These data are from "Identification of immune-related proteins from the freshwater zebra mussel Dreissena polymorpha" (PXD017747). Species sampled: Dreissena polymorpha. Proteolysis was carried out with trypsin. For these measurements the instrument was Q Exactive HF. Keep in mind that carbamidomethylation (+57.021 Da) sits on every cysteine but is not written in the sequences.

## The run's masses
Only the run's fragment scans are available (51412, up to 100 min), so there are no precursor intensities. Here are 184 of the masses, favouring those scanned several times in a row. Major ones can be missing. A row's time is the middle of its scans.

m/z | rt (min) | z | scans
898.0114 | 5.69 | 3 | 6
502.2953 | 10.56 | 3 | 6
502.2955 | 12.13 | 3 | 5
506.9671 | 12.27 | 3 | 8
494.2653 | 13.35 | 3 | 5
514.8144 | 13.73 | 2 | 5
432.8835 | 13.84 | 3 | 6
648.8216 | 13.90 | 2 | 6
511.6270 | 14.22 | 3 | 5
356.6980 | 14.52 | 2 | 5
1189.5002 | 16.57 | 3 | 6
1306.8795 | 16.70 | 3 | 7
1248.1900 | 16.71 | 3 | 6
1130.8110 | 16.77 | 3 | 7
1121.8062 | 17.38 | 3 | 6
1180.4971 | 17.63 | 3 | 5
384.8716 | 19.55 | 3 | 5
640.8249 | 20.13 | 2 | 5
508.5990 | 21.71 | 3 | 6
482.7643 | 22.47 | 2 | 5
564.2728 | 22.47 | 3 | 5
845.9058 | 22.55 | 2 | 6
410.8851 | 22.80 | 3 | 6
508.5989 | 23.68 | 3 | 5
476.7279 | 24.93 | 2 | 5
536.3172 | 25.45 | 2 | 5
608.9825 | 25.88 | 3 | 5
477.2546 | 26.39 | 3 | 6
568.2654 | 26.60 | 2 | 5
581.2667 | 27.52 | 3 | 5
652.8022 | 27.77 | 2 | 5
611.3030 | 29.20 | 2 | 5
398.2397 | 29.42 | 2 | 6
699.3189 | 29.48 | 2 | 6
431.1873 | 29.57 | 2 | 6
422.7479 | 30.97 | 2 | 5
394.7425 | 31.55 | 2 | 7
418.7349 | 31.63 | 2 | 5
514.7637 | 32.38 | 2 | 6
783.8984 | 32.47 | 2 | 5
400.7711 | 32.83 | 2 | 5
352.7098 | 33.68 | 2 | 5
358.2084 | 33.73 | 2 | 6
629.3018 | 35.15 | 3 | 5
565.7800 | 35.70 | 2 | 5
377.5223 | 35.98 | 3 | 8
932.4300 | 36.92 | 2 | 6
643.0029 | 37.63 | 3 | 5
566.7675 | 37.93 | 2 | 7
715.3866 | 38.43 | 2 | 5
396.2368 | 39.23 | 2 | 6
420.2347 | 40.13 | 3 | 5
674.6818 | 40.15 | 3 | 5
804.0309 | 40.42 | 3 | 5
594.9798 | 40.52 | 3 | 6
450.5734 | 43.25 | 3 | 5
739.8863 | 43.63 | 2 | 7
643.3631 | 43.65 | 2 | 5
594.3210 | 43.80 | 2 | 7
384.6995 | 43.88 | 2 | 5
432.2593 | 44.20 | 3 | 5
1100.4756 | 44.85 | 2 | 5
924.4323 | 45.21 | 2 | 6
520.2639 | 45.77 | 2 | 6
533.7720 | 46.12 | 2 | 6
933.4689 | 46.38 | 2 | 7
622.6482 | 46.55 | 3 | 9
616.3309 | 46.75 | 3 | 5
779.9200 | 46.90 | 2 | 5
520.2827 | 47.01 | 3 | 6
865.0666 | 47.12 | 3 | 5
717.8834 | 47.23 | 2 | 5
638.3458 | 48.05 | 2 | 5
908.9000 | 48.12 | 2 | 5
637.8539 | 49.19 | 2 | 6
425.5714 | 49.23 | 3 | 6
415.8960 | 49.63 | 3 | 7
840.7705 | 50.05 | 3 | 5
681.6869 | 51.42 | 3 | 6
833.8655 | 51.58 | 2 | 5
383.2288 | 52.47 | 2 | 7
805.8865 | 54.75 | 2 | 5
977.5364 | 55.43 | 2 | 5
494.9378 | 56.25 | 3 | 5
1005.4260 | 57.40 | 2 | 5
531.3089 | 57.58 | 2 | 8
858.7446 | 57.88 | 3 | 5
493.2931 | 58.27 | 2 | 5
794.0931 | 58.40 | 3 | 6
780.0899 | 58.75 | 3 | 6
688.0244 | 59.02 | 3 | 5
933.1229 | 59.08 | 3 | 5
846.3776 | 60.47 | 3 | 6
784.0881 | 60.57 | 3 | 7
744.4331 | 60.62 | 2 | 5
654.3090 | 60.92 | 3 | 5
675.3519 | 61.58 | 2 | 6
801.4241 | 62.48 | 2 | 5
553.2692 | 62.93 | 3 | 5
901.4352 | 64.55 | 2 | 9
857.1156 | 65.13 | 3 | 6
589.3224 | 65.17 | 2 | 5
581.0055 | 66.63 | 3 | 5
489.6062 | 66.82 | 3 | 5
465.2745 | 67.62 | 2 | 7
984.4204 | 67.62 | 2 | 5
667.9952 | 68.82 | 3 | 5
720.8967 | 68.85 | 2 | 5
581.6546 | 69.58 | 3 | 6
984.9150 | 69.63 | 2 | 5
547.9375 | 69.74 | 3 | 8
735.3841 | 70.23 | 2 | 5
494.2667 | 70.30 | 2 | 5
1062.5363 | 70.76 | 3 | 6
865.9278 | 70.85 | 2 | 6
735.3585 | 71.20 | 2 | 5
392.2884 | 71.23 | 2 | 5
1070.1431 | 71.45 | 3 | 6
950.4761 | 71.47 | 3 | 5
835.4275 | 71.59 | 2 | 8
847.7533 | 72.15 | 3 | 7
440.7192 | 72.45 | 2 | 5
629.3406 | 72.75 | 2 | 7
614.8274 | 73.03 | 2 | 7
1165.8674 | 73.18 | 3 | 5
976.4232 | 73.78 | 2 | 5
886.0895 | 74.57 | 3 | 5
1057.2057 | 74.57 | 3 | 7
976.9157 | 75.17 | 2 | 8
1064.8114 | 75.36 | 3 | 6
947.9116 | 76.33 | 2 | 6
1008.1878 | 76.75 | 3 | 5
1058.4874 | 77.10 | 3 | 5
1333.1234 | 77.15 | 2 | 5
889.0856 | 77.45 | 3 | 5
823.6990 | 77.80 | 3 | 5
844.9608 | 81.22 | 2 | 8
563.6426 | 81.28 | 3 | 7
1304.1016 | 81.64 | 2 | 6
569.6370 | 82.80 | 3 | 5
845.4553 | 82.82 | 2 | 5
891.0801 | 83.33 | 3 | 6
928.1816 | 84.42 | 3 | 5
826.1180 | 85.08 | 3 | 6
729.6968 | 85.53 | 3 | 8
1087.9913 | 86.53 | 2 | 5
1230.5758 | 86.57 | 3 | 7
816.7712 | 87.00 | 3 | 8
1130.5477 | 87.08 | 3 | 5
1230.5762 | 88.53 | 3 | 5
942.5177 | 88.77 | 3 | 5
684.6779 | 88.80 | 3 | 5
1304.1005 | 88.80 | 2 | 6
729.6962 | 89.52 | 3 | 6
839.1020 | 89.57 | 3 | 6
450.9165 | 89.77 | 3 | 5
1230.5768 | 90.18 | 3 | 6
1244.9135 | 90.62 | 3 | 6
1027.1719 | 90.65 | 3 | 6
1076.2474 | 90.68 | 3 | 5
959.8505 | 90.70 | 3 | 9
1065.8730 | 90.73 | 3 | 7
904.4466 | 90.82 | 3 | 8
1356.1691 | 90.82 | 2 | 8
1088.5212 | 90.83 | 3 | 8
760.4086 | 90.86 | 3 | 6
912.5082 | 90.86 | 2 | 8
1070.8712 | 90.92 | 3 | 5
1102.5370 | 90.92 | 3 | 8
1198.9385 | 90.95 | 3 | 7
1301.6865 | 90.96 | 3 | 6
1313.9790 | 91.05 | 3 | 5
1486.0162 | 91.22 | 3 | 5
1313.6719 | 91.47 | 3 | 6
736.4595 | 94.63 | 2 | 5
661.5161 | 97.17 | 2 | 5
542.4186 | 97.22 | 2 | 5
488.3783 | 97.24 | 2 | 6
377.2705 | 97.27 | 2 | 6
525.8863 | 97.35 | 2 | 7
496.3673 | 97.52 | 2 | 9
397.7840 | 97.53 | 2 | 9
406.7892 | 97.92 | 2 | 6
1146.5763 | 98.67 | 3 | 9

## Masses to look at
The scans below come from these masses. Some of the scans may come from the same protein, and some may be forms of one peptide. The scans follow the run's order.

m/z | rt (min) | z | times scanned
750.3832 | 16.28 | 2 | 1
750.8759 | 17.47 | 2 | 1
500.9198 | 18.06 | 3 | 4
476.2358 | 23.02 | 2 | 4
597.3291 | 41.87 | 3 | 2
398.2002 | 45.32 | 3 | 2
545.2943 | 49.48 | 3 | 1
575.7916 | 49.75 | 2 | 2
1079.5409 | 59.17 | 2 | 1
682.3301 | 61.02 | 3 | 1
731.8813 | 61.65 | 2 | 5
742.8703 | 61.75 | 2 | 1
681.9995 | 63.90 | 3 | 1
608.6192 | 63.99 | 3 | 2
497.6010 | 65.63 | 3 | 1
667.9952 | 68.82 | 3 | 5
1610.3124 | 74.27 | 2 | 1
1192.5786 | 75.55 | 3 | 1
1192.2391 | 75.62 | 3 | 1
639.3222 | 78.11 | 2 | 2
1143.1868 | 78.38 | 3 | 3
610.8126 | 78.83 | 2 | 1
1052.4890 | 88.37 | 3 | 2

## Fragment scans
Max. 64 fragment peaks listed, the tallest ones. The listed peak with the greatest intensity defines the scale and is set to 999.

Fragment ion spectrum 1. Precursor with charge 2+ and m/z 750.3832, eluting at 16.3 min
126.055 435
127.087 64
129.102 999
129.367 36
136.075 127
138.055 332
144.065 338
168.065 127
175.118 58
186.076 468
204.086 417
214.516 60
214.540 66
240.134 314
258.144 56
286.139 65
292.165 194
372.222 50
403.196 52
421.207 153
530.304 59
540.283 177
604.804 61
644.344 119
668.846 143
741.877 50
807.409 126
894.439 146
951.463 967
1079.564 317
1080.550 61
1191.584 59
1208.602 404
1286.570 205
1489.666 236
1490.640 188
Peptide call: YKEKGSYNGLNAR [99%]
Labelled peaks: [(951.46, "y9"), (1208.60, "y11"), (1079.56, "y10"), (240.13, "KE-18 internal"), (292.17, "b2"), (540.28, "y10^2+"), (421.21, "b3"), (894.44, "y8"), (668.85, "y12^2+"), (136.08, "imm(Y)"), (807.41, "y7"), (644.34, "y6"), (604.80, "y11^2+"), (1191.58, "y11-17"), (530.30, "y5"), (175.12, "y1"), (258.14, "KE internal"), (403.20, "b3-18")]

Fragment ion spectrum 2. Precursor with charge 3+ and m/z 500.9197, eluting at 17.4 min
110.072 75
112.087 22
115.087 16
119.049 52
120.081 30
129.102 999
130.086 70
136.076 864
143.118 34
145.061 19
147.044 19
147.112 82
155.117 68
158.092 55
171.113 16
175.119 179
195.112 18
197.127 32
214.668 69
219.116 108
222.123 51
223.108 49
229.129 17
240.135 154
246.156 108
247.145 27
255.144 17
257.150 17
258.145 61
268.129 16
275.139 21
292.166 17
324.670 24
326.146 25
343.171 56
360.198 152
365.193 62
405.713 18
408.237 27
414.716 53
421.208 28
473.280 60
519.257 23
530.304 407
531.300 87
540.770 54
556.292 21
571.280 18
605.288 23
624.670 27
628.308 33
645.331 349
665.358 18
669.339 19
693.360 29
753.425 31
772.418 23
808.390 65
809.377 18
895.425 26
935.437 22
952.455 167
Relative to scan 1, the neutral mass is about 0.99 Da heavier. Recurring here: that scan's b2, b3, y1 and y5. Moved by the same mass, divided by the ion's charge: that scan's y6 to 645.33, y7 to 808.39, y8 to 895.43, y9 to 952.46, y10^2+ to 540.77.
Peptide call: YKEKGSYN(deam)GLNAR [99%]
Labelled peaks: [(136.08, "imm(Y)"), (530.30, "y5"), (645.33, "y6"), (175.12, "y1"), (952.46, "y9"), (240.14, "KE-18 internal"), (360.20, "y3"), (246.16, "y2"), (531.30, "b4-18"), (808.39, "y7"), (258.15, "KE internal"), (473.28, "y4"), (343.17, "y3-17"), (158.09, "y1-17"), (540.77, "y10^2+"), (143.12, "GL-28 internal"), (628.31, "b11^2+"), (693.36, "b6"), (421.21, "b3"), (895.43, "y8"), (605.29, "y11^2+"), (112.09, "imm(R-17)"), (935.44, "y9-17"), (275.14, "b2-17"), (669.34, "y12^2+"), (145.06, "GS internal"), (571.28, "b10^2+"), (665.36, "a6"), (229.13, "y2-17"), (292.17, "b2"), (171.11, "GL internal")]

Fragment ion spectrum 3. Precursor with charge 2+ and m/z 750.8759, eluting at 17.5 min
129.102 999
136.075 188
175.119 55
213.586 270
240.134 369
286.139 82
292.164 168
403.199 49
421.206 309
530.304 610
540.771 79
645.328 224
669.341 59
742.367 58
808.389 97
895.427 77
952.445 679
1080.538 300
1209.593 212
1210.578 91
Same neutral mass as scan 2, at another charge and at about the same time. Recurring here: that scan's y1, y5, y6, y7, y8, y9, y10^2+ and y12^2+.
Peptide call: YKEKGSYN(deam)GLNAR [99%]
Labelled peaks: [(952.45, "y9"), (530.30, "y5"), (421.21, "b3"), (1080.54, "y10"), (645.33, "y6"), (1209.59, "y11"), (136.08, "imm(Y)"), (292.16, "b2"), (808.39, "y7"), (286.14, "N(deam)GL internal"), (540.77, "y10^2+"), (895.43, "y8"), (669.34, "y12^2+"), (742.37, "precursor-17^2+"), (175.12, "y1"), (403.20, "b3-18")]

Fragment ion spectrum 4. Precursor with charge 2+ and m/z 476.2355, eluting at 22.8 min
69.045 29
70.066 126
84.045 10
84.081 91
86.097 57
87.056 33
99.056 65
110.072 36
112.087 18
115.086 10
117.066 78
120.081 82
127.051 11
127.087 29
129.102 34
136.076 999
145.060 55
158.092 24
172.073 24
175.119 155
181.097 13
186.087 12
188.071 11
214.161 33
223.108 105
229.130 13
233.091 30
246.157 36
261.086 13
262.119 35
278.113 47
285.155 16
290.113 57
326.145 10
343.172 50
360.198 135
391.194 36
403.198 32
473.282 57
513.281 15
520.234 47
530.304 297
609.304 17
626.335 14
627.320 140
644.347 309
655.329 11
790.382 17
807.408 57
Against scan 1, this peptide measures about 548.30 Da lighter. Recurring here: scan 1's y1, y5, y6 and y7.
Peptide call: GSYNGLNAR [99%]
Labelled peaks: [(136.08, "imm(Y)"), (644.35, "y6"), (530.30, "y5"), (175.12, "y1"), (627.32, "y6-17"), (360.20, "y3"), (117.07, "a2"), (807.41, "y7"), (290.11, "b3-18"), (86.10, "imm(L/I)"), (473.28, "y4"), (145.06, "b2"), (343.17, "y3-17"), (278.11, "YN internal"), (246.16, "y2"), (87.06, "imm(N)"), (158.09, "y1-17"), (172.07, "NG internal"), (112.09, "imm(R-17)"), (790.38, "y7-17"), (285.16, "NGL internal"), (513.28, "y5-17"), (229.13, "y2-17"), (186.09, "NA internal"), (127.05, "b2-18")]

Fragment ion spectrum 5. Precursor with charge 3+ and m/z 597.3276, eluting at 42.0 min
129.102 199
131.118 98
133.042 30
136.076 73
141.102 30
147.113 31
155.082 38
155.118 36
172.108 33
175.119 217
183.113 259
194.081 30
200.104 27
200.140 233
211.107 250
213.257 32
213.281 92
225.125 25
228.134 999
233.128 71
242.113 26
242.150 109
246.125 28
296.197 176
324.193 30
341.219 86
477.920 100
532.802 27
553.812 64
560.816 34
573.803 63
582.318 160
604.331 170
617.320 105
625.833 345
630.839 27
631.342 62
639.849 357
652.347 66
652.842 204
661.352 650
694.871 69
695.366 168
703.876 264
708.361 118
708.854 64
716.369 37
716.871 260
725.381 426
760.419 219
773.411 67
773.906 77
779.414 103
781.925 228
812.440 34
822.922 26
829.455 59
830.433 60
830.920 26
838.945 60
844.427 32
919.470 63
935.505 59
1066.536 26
Peptide call: LNIQASGPYSSVAK(carb)RR [80%]
Labelled peaks: [(228.13, "b2"), (661.35, "y12^2+"), (725.38, "y13^2+"), (625.83, "y11^2+"), (716.87, "y13-17^2+"), (211.11, "b2-17"), (200.14, "a2"), (781.93, "y14^2+"), (175.12, "y1"), (652.84, "y12-17^2+"), (582.32, "y10^2+"), (242.15, "IQ internal"), (617.32, "y11-17^2+"), (341.22, "b3"), (773.91, "y14-17^2+ isotope"), (136.08, "imm(Y)"), (773.41, "y14-17^2+"), (652.35, "y12-18^2+"), (553.81, "y9^2+"), (573.80, "y10-17^2+"), (830.43, "y15-17^2+"), (838.95, "y15^2+"), (155.08, "GP internal"), (172.11, "QA-28 internal"), (324.19, "b3-17"), (200.10, "QA internal"), (242.11, "SGP internal")]

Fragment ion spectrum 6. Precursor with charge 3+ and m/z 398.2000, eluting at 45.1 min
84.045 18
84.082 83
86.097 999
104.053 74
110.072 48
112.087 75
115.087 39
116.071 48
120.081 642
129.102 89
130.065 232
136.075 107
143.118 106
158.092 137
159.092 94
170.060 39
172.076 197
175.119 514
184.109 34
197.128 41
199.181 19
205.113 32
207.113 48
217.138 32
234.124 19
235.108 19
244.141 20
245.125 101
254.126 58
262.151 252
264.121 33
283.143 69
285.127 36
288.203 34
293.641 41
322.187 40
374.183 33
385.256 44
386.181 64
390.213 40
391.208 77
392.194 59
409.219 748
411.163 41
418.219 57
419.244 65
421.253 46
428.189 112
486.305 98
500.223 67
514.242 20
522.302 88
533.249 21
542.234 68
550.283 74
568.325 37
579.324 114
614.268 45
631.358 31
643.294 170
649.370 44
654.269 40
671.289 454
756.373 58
Peptide call: (ac)-NRDWGIFSR [70%]
Labelled peaks: [(86.10, "imm(L/I)"), (409.22, "y3"), (120.08, "imm(F)"), (175.12, "y1"), (671.29, "b5"), (262.15, "y2"), (643.29, "a5"), (158.09, "y1-17"), (579.32, "y5"), (428.19, "b3"), (245.13, "y2-17"), (159.09, "imm(W)"), (522.30, "y4"), (391.21, "y3-18"), (112.09, "imm(R-17)"), (392.19, "precursor-18^3+"), (207.11, "FS-28 internal"), (614.27, "b4"), (411.16, "b3-17"), (205.11, "y3^2+"), (244.14, "y2-18"), (235.11, "FS internal")]

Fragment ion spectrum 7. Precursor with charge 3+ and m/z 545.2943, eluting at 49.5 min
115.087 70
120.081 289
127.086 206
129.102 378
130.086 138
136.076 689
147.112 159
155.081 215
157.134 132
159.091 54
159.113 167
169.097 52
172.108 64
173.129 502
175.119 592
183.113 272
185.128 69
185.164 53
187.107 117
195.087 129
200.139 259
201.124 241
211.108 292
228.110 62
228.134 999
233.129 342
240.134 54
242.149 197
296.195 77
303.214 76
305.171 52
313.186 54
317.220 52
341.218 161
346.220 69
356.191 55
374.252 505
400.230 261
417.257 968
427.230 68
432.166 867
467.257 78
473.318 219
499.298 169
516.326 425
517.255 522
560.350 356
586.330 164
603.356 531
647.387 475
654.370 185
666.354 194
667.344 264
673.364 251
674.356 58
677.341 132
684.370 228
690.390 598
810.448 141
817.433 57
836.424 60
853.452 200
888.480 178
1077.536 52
Peptide call: LNIQASGPYSSVAK(carb)R [90%]
Labelled peaks: [(228.13, "b2"), (417.26, "y3"), (136.08, "imm(Y)"), (690.39, "y6"), (175.12, "y1"), (603.36, "y5"), (516.33, "y4"), (211.11, "b2-17"), (667.34, "b7-17"), (400.23, "y3-17"), (200.14, "a2"), (673.36, "y6-17"), (684.37, "b7"), (155.08, "GP internal"), (127.09, "GP-28 internal"), (853.45, "y7"), (242.15, "IQ internal"), (666.35, "b7-18"), (499.30, "y4-17"), (159.11, "SV-28 internal"), (586.33, "y5-17"), (341.22, "b3"), (187.11, "SV internal"), (346.22, "y2"), (427.23, "y7^2+"), (836.42, "y7-17"), (817.43, "precursor^2+"), (356.19, "NIQ internal"), (313.19, "IQA internal"), (1077.54, "y10-17"), (169.10, "SV-18 internal")]

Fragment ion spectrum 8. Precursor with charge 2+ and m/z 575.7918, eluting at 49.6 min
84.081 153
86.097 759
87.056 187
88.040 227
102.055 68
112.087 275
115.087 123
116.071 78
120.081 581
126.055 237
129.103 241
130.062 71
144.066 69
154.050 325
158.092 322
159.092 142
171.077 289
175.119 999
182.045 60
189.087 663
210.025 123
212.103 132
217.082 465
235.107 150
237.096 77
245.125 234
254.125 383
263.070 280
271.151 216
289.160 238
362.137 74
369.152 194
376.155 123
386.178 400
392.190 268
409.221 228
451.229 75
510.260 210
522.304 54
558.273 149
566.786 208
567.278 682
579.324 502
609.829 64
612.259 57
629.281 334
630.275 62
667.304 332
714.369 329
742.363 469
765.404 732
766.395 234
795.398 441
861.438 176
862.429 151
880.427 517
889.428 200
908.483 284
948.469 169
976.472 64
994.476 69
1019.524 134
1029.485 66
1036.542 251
Peptide call: NRDWGIFSR [99%]
Labelled peaks: [(175.12, "y1"), (86.10, "imm(L/I)"), (765.40, "y6"), (567.28, "precursor-17^2+"), (120.08, "imm(F)"), (880.43, "y7"), (579.32, "y5"), (742.36, "b6"), (386.18, "b3"), (254.13, "b2-17"), (629.28, "b5"), (714.37, "a6"), (158.09, "y1-17"), (112.09, "imm(R-17)"), (392.19, "y3-17"), (1036.54, "y8"), (245.13, "y2-17"), (409.22, "y3"), (88.04, "imm(D)"), (271.15, "b2"), (510.26, "y8-17^2+"), (566.79, "precursor-18^2+"), (889.43, "b7"), (369.15, "b3-17"), (87.06, "a1"), (861.44, "a7"), (948.47, "a8"), (862.43, "y7-18"), (235.11, "FS internal"), (159.09, "imm(W)"), (976.47, "b8"), (612.26, "b5-17"), (522.30, "y4")]
Further peaks fit a co-eluting peptide: SEIDM(ox)VQIKSEFER (3+), giving b2 217.08, y3 451.23, y5 667.30, y6 795.40, y7 908.48

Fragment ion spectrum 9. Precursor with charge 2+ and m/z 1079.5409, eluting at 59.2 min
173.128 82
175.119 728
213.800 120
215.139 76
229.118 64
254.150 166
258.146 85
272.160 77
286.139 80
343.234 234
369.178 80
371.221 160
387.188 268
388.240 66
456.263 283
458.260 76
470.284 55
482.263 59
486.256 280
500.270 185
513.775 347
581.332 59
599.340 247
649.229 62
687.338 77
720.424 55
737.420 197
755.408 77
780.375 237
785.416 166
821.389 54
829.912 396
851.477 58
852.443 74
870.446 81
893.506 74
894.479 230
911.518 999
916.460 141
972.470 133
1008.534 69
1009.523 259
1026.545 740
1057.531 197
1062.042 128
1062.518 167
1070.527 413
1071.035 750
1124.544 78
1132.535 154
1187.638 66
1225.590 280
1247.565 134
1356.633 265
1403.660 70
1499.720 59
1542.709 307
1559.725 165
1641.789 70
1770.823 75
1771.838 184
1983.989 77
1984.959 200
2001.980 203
Peptide call: ITGVEVWMTDDSSHLVGRR [99%]
Labelled peaks: [(911.52, "y8"), (1071.04, "precursor-17^2+"), (1026.55, "y9"), (175.12, "y1"), (1070.53, "precursor-18^2+"), (829.91, "y14^2+"), (513.78, "y9^2+"), (1542.71, "y13-17"), (1225.59, "y11-17"), (387.19, "TGVE internal"), (1356.63, "y12-17"), (1009.52, "y9-17"), (599.34, "b6"), (780.38, "y13^2+"), (894.48, "y8-17"), (500.27, "b5"), (254.15, "b3-18"), (785.42, "b7"), (1559.73, "y13"), (371.22, "y3-17"), (1132.54, "b10"), (916.46, "b8"), (1247.57, "b11"), (972.47, "y17^2+"), (258.15, "TGV internal"), (286.14, "GVE internal"), (1124.54, "y10-17"), (687.34, "y12^2+"), (1983.99, "b18"), (272.16, "b3"), (215.14, "b2"), (1770.82, "b16"), (893.51, "y8-18"), (1641.79, "y14-17"), (1008.53, "y9-18"), (388.24, "y3"), (229.12, "VE internal"), (482.26, "b5-18"), (581.33, "b6-18"), (720.42, "y6-17"), (470.28, "y4-17"), (821.39, "y14-17^2+")]

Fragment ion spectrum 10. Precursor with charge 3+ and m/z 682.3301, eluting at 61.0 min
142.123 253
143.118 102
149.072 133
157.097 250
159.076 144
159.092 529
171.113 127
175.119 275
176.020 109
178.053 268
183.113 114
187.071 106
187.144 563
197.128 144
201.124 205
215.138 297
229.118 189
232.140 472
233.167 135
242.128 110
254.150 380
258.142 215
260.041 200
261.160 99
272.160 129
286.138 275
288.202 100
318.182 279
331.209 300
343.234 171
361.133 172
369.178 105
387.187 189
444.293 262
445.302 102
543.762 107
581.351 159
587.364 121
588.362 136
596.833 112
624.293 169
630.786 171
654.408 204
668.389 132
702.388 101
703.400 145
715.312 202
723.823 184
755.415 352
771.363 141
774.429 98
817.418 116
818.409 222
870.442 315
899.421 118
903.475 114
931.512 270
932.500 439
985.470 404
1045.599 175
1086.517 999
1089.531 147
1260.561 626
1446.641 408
Peptide call: not identified

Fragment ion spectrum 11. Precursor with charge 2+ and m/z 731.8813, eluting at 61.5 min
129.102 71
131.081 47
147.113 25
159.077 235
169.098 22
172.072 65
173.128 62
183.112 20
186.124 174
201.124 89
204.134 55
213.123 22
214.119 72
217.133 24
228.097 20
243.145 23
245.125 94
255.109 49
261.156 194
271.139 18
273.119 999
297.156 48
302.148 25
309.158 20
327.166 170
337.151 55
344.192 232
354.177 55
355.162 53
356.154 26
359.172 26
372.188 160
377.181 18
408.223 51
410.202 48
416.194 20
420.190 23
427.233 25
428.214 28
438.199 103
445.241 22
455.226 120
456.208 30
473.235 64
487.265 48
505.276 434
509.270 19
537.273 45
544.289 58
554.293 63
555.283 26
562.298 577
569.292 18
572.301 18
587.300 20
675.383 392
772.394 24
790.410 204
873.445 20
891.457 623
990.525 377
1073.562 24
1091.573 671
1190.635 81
Peptide call: TGNVTVTDLGPFGGK [99%]
Labelled peaks: [(273.12, "b3"), (1091.57, "y11"), (891.46, "y9"), (562.30, "y6"), (505.28, "y5"), (675.38, "y7"), (990.53, "y10"), (159.08, "b2"), (344.19, "a4"), (790.41, "y8"), (261.16, "y3"), (186.12, "y2-18"), (372.19, "b4"), (455.23, "b5-18"), (245.13, "a3"), (201.12, "VT internal"), (1190.64, "y12"), (214.12, "NV internal"), (129.10, "y1-18"), (172.07, "GN internal"), (473.24, "b5"), (554.29, "b6-18"), (173.13, "VT-28 internal"), (354.18, "b4-18"), (204.13, "y2"), (355.16, "b4-17"), (408.22, "y4"), (255.11, "b3-18"), (131.08, "a2"), (456.21, "b5-17"), (555.28, "b6-17"), (359.17, "GPFG internal"), (302.15, "GPF internal"), (147.11, "y1"), (1073.56, "y11-18"), (772.39, "y8-18"), (243.15, "y3-18"), (445.24, "a5"), (873.45, "y9-18"), (183.11, "VT-18 internal"), (271.14, "GNV internal"), (572.30, "b6")]

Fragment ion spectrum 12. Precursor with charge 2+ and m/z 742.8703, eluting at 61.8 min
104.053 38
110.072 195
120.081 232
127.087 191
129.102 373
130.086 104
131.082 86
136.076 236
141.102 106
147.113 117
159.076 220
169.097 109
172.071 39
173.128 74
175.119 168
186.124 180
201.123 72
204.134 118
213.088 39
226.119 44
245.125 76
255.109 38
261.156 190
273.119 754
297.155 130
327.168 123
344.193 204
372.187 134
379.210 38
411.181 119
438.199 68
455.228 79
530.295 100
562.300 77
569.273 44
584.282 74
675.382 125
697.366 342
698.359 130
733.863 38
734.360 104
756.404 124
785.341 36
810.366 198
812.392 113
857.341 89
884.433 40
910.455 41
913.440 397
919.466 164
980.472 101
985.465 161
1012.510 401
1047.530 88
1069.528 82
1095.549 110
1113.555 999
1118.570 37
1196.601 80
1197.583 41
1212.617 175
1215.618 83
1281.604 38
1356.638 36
Relative to scan 11, this peptide measures about 21.98 Da heavier. Shared peaks include scan 11's b2, b3, b4, y1, y2, y3, y6 and y7. Shifted by that mass: scan 11's y8 to 812.39, y9 to 913.44, y10 to 1012.51, y11 to 1113.56, y12 to 1212.62.
Peptide call: TGNVTVTDLGPFGGK with a sodium ion in place of a proton (+21.982 Da) (unlocalised) [90%]
Labelled peaks: [(1113.56, "y11"), (273.12, "b3"), (1012.51, "y10"), (913.44, "y9"), (129.10, "y1-18"), (120.08, "imm(F)"), (159.08, "b2"), (344.19, "a4"), (810.37, "b8"), (261.16, "y3"), (186.12, "y2-18"), (1212.62, "y12"), (372.19, "b4"), (675.38, "y7"), (204.13, "y2"), (147.11, "y1"), (812.39, "y8"), (1095.55, "y11-18"), (130.09, "y1-17"), (734.36, "precursor-17^2+"), (980.47, "b10"), (131.08, "a2"), (455.23, "b5-18"), (562.30, "y6"), (245.13, "a3"), (173.13, "VT-28 internal"), (201.12, "VT internal"), (172.07, "GN internal"), (255.11, "b3-18"), (1281.60, "b13"), (733.86, "precursor-18^2+")]

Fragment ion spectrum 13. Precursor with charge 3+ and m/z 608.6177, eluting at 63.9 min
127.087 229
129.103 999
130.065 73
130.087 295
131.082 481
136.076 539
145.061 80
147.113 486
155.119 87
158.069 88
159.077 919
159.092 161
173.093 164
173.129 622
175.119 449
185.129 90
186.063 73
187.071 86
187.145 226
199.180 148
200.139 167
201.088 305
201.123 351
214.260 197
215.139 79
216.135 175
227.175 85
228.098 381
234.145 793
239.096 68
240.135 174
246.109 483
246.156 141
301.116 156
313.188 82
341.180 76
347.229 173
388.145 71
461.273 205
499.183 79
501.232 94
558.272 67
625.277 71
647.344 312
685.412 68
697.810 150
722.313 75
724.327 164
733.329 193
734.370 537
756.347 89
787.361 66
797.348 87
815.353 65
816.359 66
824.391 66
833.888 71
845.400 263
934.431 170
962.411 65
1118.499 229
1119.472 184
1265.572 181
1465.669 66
Peptide call: no confident match

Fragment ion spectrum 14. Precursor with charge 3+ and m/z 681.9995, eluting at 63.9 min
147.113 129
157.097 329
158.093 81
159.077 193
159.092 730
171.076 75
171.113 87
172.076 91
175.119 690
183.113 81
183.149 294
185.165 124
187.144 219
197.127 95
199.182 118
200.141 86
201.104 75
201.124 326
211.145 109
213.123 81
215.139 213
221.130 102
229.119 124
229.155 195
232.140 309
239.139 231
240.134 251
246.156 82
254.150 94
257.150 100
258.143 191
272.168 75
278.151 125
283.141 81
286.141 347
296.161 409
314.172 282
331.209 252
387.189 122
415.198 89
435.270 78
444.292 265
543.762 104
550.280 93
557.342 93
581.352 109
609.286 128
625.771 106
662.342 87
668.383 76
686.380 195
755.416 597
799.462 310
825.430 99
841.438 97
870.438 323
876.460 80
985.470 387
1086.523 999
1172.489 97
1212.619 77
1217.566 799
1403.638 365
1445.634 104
Peptide call: (ac)-ITGVEVWMTDDSSHLVGR [85%]
Labelled peaks: [(1086.52, "y10"), (1217.57, "y11"), (159.09, "imm(W)"), (175.12, "y1"), (755.42, "y7"), (296.16, "b3-18"), (985.47, "y9"), (1403.64, "y12"), (286.14, "GVE internal"), (157.10, "GV internal"), (201.12, "VE-28 internal"), (870.44, "y8"), (232.14, "y2"), (314.17, "b3"), (444.29, "y4"), (331.21, "y3"), (240.13, "TGV-18 internal"), (239.14, "b2-18"), (229.16, "a2"), (159.08, "TG internal"), (258.14, "TGV internal"), (609.29, "y11^2+"), (229.12, "VE internal"), (387.19, "TGVE internal"), (581.35, "y5"), (543.76, "y10^2+"), (1445.63, "b13-18"), (257.15, "b2"), (415.20, "EVW internal"), (158.09, "y1-17"), (668.38, "y6")]

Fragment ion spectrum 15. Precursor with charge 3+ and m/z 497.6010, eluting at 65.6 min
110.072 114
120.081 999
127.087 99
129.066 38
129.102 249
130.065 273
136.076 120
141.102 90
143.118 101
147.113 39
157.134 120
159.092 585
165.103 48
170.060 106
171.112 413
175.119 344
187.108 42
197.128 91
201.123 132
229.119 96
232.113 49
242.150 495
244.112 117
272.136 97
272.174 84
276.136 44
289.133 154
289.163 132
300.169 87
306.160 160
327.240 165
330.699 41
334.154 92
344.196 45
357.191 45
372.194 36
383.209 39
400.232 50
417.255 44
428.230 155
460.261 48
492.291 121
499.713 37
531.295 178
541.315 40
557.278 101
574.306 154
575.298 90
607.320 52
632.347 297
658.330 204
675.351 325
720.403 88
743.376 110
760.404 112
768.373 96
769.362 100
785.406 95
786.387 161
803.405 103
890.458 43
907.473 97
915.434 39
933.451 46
Peptide call: LGAIWFQTNK(carb)NR [90%]
Labelled peaks: [(120.08, "imm(F)"), (159.09, "imm(W)"), (242.15, "b3"), (171.11, "b2"), (175.12, "y1"), (675.35, "y5"), (658.33, "y5-17"), (786.39, "y6-17"), (306.16, "WF-28 internal"), (428.23, "GAIW internal"), (574.31, "y4"), (289.16, "y2"), (803.41, "y6"), (143.12, "a2"), (557.28, "y4-17"), (272.14, "y2-17"), (785.41, "y6-18"), (334.15, "WF internal"), (575.30, "IWFQ internal"), (300.17, "IW internal"), (272.17, "IW-28 internal"), (460.26, "y3"), (933.45, "y7-17"), (276.14, "FQ internal"), (541.32, "b5"), (129.07, "GA internal")]

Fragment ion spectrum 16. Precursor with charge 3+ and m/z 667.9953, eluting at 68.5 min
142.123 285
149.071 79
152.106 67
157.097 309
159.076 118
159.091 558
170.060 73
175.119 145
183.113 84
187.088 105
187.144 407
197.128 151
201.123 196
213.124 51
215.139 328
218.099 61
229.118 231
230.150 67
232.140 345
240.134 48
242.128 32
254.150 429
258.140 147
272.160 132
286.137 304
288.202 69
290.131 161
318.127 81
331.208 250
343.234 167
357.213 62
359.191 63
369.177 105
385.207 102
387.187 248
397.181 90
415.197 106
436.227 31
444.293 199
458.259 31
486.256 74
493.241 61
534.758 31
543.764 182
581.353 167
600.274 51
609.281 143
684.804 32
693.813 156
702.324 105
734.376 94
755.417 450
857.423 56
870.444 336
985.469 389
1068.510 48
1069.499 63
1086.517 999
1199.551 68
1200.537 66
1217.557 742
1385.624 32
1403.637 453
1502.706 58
Compared with scan 14, this peptide measures about 42.01 Da lighter. The peaks in common include that scan's y7, y8, y9, y10, y10^2+, y11, y11^2+ and y12. Moved by the same mass: that scan's b2 to 215.14, b3 to 272.16.
Peptide call: ITGVEVWMTDDSSHLVGR [99%]
Labelled peaks: [(1086.52, "y10"), (1217.56, "y11"), (159.09, "imm(W)"), (1403.64, "y12"), (755.42, "y7"), (254.15, "b3-18"), (187.14, "a2"), (985.47, "y9"), (232.14, "y2"), (870.44, "y8"), (215.14, "b2"), (157.10, "GV internal"), (331.21, "y3"), (387.19, "TGVE internal"), (229.12, "VE internal"), (444.29, "y4"), (201.12, "VE-28 internal"), (543.76, "y10^2+"), (581.35, "y5"), (290.13, "WM-28 internal"), (693.81, "y12-17^2+"), (197.13, "b2-18"), (175.12, "y1"), (609.28, "y11^2+"), (272.16, "b3"), (159.08, "TG internal"), (415.20, "EVW internal"), (702.32, "y12^2+"), (385.21, "GVEV internal"), (318.13, "WM internal"), (1199.55, "y11-18"), (1200.54, "y11-17"), (1069.50, "y10-17"), (493.24, "y9^2+"), (1502.71, "y13"), (600.27, "y11-18^2+"), (1068.51, "y10-18"), (1385.62, "y12-18"), (534.76, "y10-18^2+")]

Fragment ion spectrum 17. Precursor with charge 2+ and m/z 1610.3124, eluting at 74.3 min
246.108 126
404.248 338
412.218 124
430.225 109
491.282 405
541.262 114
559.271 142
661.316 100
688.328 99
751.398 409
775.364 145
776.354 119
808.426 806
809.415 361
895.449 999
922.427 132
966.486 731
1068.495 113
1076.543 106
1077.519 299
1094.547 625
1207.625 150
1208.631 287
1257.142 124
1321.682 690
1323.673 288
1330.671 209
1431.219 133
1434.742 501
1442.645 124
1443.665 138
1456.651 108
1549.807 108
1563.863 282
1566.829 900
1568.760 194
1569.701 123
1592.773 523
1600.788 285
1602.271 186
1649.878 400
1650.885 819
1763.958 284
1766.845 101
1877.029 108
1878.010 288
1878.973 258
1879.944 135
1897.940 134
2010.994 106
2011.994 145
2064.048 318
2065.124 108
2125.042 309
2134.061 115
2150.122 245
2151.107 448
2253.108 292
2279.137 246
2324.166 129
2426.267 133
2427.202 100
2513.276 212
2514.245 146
Peptide call: TGSLAEFSFQSGEN(deam)ISKLNIQASGPYSSVAK isolated at M+1 [90%]
Labelled peaks: [(895.45, "y9"), (1650.89, "y16 isotope"), (808.43, "y8"), (966.49, "y10"), (1321.68, "y13"), (1094.55, "y11"), (1434.74, "y14"), (2151.11, "y21"), (751.40, "y7"), (491.28, "y5"), (1649.88, "y16"), (404.25, "y4"), (2064.05, "y20"), (2125.04, "b20"), (1077.52, "y11-17"), (2253.11, "b21"), (1878.01, "y18"), (1208.63, "y12 isotope"), (1600.79, "precursor-18^2+"), (2279.14, "y22"), (2513.28, "y24"), (1330.67, "y25^2+"), (1207.63, "y12"), (2011.99, "b19"), (775.36, "b8-18"), (559.27, "b6"), (1879.94, "b18-18"), (1897.94, "b18"), (2426.27, "y23"), (922.43, "b9-18"), (2324.17, "b22"), (246.11, "b3"), (1257.14, "y24^2+"), (412.22, "b5-18"), (1569.70, "b15"), (2134.06, "y21-17"), (541.26, "b6-18"), (1068.50, "b10"), (430.23, "b5"), (1456.65, "b14"), (1076.54, "y11-18"), (1766.85, "b17-18"), (688.33, "b7-18")]

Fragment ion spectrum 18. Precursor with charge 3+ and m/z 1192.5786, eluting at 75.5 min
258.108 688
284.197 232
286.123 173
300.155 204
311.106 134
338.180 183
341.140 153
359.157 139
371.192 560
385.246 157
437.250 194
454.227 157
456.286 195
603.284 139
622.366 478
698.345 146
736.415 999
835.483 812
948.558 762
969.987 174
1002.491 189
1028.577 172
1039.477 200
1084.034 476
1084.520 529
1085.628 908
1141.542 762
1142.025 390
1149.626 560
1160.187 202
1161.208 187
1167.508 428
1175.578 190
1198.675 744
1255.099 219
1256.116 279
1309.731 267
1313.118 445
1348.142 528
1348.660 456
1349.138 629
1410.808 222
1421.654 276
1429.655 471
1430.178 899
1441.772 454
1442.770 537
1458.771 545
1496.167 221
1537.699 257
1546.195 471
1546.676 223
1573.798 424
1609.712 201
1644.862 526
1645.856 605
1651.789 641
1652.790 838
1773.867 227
Peptide call: ILGEATMYADNIDTEYEADMELHLVNGKVYR isolated at M+2 [90%]
Labelled peaks: [(736.42, "y6"), (1085.63, "y9"), (835.48, "y7"), (1141.54, "y19^2+"), (948.56, "y8"), (258.11, "GEA internal"), (1645.86, "y14 isotope"), (371.19, "LGEA internal"), (1458.77, "y12"), (1442.77, "y12-17 isotope"), (1348.14, "y23^2+"), (1644.86, "y14"), (622.37, "y5"), (1084.03, "y18^2+"), (1429.66, "y24^2+"), (1441.77, "y12-17"), (1573.80, "y13"), (1309.73, "y11-18"), (284.20, "b3"), (1773.87, "y15"), (1496.17, "b27-18^2+"), (1255.10, "y21^2+"), (300.16, "LGE internal"), (437.25, "y3"), (338.18, "y2"), (698.35, "b7-18"), (359.16, "GEAT internal")]

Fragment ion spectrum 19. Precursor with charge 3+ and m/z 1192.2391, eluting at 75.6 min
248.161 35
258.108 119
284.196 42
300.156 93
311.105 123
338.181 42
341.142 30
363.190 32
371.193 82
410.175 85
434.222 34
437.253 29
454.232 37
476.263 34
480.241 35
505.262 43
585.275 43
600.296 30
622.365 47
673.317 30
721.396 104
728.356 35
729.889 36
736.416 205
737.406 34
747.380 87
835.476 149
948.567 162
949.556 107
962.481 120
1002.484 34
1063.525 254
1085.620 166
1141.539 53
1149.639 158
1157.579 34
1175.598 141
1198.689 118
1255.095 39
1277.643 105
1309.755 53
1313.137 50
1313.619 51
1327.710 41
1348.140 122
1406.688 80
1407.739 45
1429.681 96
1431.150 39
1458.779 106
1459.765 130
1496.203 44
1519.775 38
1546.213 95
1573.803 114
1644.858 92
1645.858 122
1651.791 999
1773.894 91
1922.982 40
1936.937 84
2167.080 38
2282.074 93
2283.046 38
Peptide call: ILGEATMYADNIDTEYEADMELHLVNGKVYR isolated at M+1 [99%]
Labelled peaks: [(736.42, "y6"), (1085.62, "y9"), (948.57, "y8"), (835.48, "y7"), (1348.14, "y23^2+"), (1645.86, "y14 isotope"), (258.11, "GEA internal"), (1198.69, "y10"), (1573.80, "y13"), (1458.78, "y12"), (721.40, "y12-17^2+"), (1429.68, "y24^2+"), (300.16, "LGE internal"), (2282.07, "y19"), (1644.86, "y14"), (1773.89, "y15"), (1936.94, "y16"), (371.19, "LGEA internal"), (1141.54, "y19^2+"), (1309.76, "y11-18"), (622.37, "y5"), (284.20, "b3"), (338.18, "y2"), (1255.10, "y21^2+"), (2167.08, "y18"), (729.89, "y12^2+"), (437.25, "y3")]

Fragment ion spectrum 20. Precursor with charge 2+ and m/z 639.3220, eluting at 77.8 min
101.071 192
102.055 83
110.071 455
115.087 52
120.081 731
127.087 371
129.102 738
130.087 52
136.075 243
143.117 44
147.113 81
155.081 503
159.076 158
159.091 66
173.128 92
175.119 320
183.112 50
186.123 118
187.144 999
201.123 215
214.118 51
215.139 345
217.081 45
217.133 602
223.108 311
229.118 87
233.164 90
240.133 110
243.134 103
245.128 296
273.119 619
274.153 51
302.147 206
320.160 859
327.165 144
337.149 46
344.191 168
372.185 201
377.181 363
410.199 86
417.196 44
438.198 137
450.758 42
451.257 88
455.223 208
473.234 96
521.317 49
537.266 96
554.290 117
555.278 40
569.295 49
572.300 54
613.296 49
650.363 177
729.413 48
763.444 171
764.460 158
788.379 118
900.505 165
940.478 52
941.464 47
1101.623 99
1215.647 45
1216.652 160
Compared with scan 11, this peptide measures about 185.12 Da lighter. Shared peaks include that scan's b2, b3, b4, b5 and b6. Moved by the same mass: scan 11's y4 to 223.11 (y2 here), y5 to 320.16 (y3 here), y6 to 377.18 (y4 here).
Peptide call: TGNVTVTDLGPFG [99%]
Labelled peaks: [(320.16, "y3"), (120.08, "imm(F)"), (273.12, "b3"), (377.18, "y4"), (223.11, "y2"), (455.22, "b5-18"), (302.15, "y3-18"), (372.19, "b4"), (344.19, "a4"), (159.08, "b2"), (788.38, "b8"), (554.29, "b6-18"), (473.23, "b5"), (572.30, "b6"), (940.48, "b10-18"), (941.46, "b10-17"), (417.20, "TVTD internal"), (555.28, "b6-17")]

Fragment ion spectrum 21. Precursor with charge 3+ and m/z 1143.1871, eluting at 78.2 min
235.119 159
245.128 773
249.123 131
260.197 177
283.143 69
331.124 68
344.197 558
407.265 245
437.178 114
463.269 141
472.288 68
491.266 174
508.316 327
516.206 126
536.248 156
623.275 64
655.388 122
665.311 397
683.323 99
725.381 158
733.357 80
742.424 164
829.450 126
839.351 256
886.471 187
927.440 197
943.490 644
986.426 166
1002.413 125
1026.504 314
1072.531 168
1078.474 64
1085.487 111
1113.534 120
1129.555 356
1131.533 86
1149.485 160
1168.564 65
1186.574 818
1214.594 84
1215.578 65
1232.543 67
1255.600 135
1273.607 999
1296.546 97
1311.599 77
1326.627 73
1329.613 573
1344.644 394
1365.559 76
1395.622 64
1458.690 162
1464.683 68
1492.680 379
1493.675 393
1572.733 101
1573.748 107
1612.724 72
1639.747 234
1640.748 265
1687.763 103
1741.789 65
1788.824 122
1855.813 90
Peptide call: PFVFPHSDVSTDYFTDNNASGGEGGSSFTFIK [99%]
Labelled peaks: [(1273.61, "y13"), (1186.57, "y12"), (245.13, "b2"), (943.49, "y9"), (1329.61, "b12"), (344.20, "b3"), (665.31, "b12^2+"), (1344.64, "y14"), (1493.68, "b13 isotope"), (1492.68, "b13"), (1129.56, "y11"), (508.32, "y4"), (1026.50, "b9"), (1640.75, "b14 isotope"), (407.27, "y3"), (1639.75, "b14"), (927.44, "b8"), (886.47, "y8"), (260.20, "y2"), (491.27, "b4"), (1072.53, "y10"), (742.42, "y6"), (1458.69, "y15"), (1149.49, "y22-17^2+"), (235.12, "PH internal"), (725.38, "b6"), (536.25, "PHSDV internal"), (463.27, "a4"), (1255.60, "y13-18"), (249.12, "FT internal"), (829.45, "y7"), (655.39, "y5"), (1788.82, "y18"), (1113.53, "b10"), (437.18, "PHSD internal"), (1573.75, "y16 isotope"), (1687.76, "y17"), (1572.73, "y16"), (1855.81, "b16"), (1214.59, "b11"), (1311.60, "b12-18"), (1326.63, "y14-18"), (331.12, "TDN internal"), (1464.68, "a13"), (1168.56, "y12-18")]

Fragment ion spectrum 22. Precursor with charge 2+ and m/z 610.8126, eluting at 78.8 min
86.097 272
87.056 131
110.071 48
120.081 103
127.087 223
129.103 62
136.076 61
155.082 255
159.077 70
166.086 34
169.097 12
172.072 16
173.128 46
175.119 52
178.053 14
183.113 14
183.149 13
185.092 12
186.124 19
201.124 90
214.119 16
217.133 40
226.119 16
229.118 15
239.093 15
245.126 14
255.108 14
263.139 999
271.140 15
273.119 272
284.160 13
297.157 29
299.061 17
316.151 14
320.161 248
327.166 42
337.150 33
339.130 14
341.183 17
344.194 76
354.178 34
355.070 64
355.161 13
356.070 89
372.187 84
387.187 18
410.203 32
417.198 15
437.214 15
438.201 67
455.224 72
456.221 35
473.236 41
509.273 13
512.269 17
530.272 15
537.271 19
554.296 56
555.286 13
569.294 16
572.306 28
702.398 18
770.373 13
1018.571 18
Compared with scan 20, the neutral mass is about 57.02 Da lighter. Shared peaks include scan 20's b2, b3, b4, b5 and b6. Moved by the same mass: that scan's y2 to 166.09 (y1 here), y3 to 263.14 (y2 here), y4 to 320.16 (y3 here).
Peptide call: TGNVTVTDLGPF [99%]
Labelled peaks: [(263.14, "y2"), (86.10, "imm(L/I)"), (273.12, "b3"), (155.08, "GP internal"), (320.16, "y3"), (127.09, "GP-28 internal"), (87.06, "imm(N)"), (120.08, "imm(F)"), (201.12, "VT internal"), (372.19, "b4"), (344.19, "a4"), (455.22, "b5-18"), (159.08, "b2"), (554.30, "b6-18"), (173.13, "VT-28 internal"), (473.24, "b5"), (166.09, "y1"), (354.18, "b4-18"), (572.31, "b6"), (186.12, "NV-28 internal"), (387.19, "TDLG internal"), (172.07, "GN internal"), (214.12, "NV internal"), (417.20, "TVTD internal"), (271.14, "GNV internal"), (229.12, "DL internal"), (245.13, "a3"), (316.15, "VTD internal"), (183.11, "VT-18 internal"), (255.11, "b3-18"), (770.37, "b8-18"), (355.16, "b4-17")]

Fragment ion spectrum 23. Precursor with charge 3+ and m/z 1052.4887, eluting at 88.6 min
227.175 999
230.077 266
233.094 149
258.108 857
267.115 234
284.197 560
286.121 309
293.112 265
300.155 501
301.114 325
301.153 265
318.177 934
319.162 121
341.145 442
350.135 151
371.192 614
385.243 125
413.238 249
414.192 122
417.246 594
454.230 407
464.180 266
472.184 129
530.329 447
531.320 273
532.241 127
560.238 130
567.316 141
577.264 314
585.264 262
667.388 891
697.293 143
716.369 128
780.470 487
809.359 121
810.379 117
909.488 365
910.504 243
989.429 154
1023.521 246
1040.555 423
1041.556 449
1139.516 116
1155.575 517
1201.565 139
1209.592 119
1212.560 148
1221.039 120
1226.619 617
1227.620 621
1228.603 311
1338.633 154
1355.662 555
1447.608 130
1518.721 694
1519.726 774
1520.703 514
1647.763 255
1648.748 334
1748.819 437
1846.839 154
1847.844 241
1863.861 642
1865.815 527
Peptide call: ILGEATMYADNIDTEYEADMELHLVNGK [99%]
Labelled peaks: [(227.18, "b2"), (318.18, "y3"), (667.39, "y6"), (258.11, "GEA internal"), (1519.73, "y13 isotope"), (1518.72, "y13"), (1227.62, "y11 isotope"), (1226.62, "y11"), (371.19, "LGEA internal"), (417.25, "y4"), (284.20, "b3"), (1355.66, "y12"), (1155.58, "y10"), (300.16, "LGE internal"), (780.47, "y7"), (1041.56, "y9 isotope"), (530.33, "y5"), (1748.82, "y15"), (1040.56, "y9"), (301.11, "ADN internal"), (230.08, "DN internal"), (464.18, "YADN internal"), (301.15, "y3-17"), (293.11, "EY internal"), (1647.76, "y14"), (413.24, "b4"), (1023.52, "y9-17"), (1338.63, "y12-17"), (350.14, "YAD internal"), (233.09, "TM internal"), (567.32, "b6-18"), (716.37, "b7"), (385.24, "a4"), (1209.59, "y11-17")]

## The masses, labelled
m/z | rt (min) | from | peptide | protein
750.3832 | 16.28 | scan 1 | YKEKGSYNGLNAR | Jacalin-type lectin domain-containing protein (A0A9D4M163)
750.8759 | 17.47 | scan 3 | YKEKGSYN(deam)GLNAR | Jacalin-type lectin domain-containing protein (A0A9D4M163)
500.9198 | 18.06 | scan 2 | YKEKGSYN(deam)GLNAR | Jacalin-type lectin domain-containing protein (A0A9D4M163)
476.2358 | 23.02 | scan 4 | GSYNGLNAR | Jacalin-type lectin domain-containing protein (A0A9D4M163)
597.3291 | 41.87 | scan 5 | LNIQASGPYSSVAK(carb)RR (uncertain) | Jacalin-type lectin domain-containing protein (A0A9D4M163), if the peptide is right
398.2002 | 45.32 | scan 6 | (ac)-NRDWGIFSR (uncertain) | Jacalin-type lectin domain-containing protein (A0A9D4M163), if the peptide is right
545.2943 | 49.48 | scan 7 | LNIQASGPYSSVAK(carb)R | Jacalin-type lectin domain-containing protein (A0A9D4M163)
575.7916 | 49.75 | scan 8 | NRDWGIFSR | Jacalin-type lectin domain-containing protein (A0A9D4M163)
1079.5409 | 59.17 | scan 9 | ITGVEVWMTDDSSHLVGRR | Jacalin-type lectin domain-containing protein (A0A9D4M163)
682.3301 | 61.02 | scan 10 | not assigned | -
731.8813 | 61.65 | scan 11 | TGNVTVTDLGPFGGK | Jacalin-type lectin domain-containing protein (A0A9D4M163)
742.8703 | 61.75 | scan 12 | TGNVTVTDLGPFGGK + a sodium ion in place of a proton (+21.982 Da) (site open) | Jacalin-type lectin domain-containing protein (A0A9D4M163)
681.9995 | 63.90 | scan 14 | (ac)-ITGVEVWMTDDSSHLVGR | Jacalin-type lectin domain-containing protein (A0A9D4M163)
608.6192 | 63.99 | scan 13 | not assigned | -
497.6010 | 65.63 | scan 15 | LGAIWFQTNK(carb)NR | Jacalin-type lectin domain-containing protein (A0A9D4M163)
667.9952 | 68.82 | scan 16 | ITGVEVWMTDDSSHLVGR | Jacalin-type lectin domain-containing protein (A0A9D4M163)
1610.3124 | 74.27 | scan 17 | TGSLAEFSFQSGEN(deam)ISKLNIQASGPYSSVAK isolated at M+1 | Jacalin-type lectin domain-containing protein (A0A9D4M163)
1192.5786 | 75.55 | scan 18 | ILGEATMYADNIDTEYEADMELHLVNGKVYR isolated at M+2 | Jacalin-type lectin domain-containing protein (A0A9D4M163)
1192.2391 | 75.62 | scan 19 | ILGEATMYADNIDTEYEADMELHLVNGKVYR isolated at M+1 | Jacalin-type lectin domain-containing protein (A0A9D4M163)
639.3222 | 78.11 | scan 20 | TGNVTVTDLGPFG | Jacalin-type lectin domain-containing protein (A0A9D4M163)
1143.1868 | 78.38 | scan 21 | PFVFPHSDVSTDYFTDNNASGGEGGSSFTFIK | Jacalin-type lectin domain-containing protein (A0A9D4M163)
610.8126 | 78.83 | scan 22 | TGNVTVTDLGPF | Jacalin-type lectin domain-containing protein (A0A9D4M163)
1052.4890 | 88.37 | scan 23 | ILGEATMYADNIDTEYEADMELHLVNGK | Jacalin-type lectin domain-containing protein (A0A9D4M163)

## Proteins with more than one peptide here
- Scans 1, 2, 3, 4, 7, 8, 9, 11, 12, 14, 15, 16, 17, 18, 19, 20, 21, 22 and 23: 14 peptides of Jacalin-type lectin domain-containing protein (DPMN_032081, A0A9D4M163). These scans cover residues 31-62, 81-131, 134-152 and 307-365 of its 365 residues. Scans 5 and 6 may belong here too.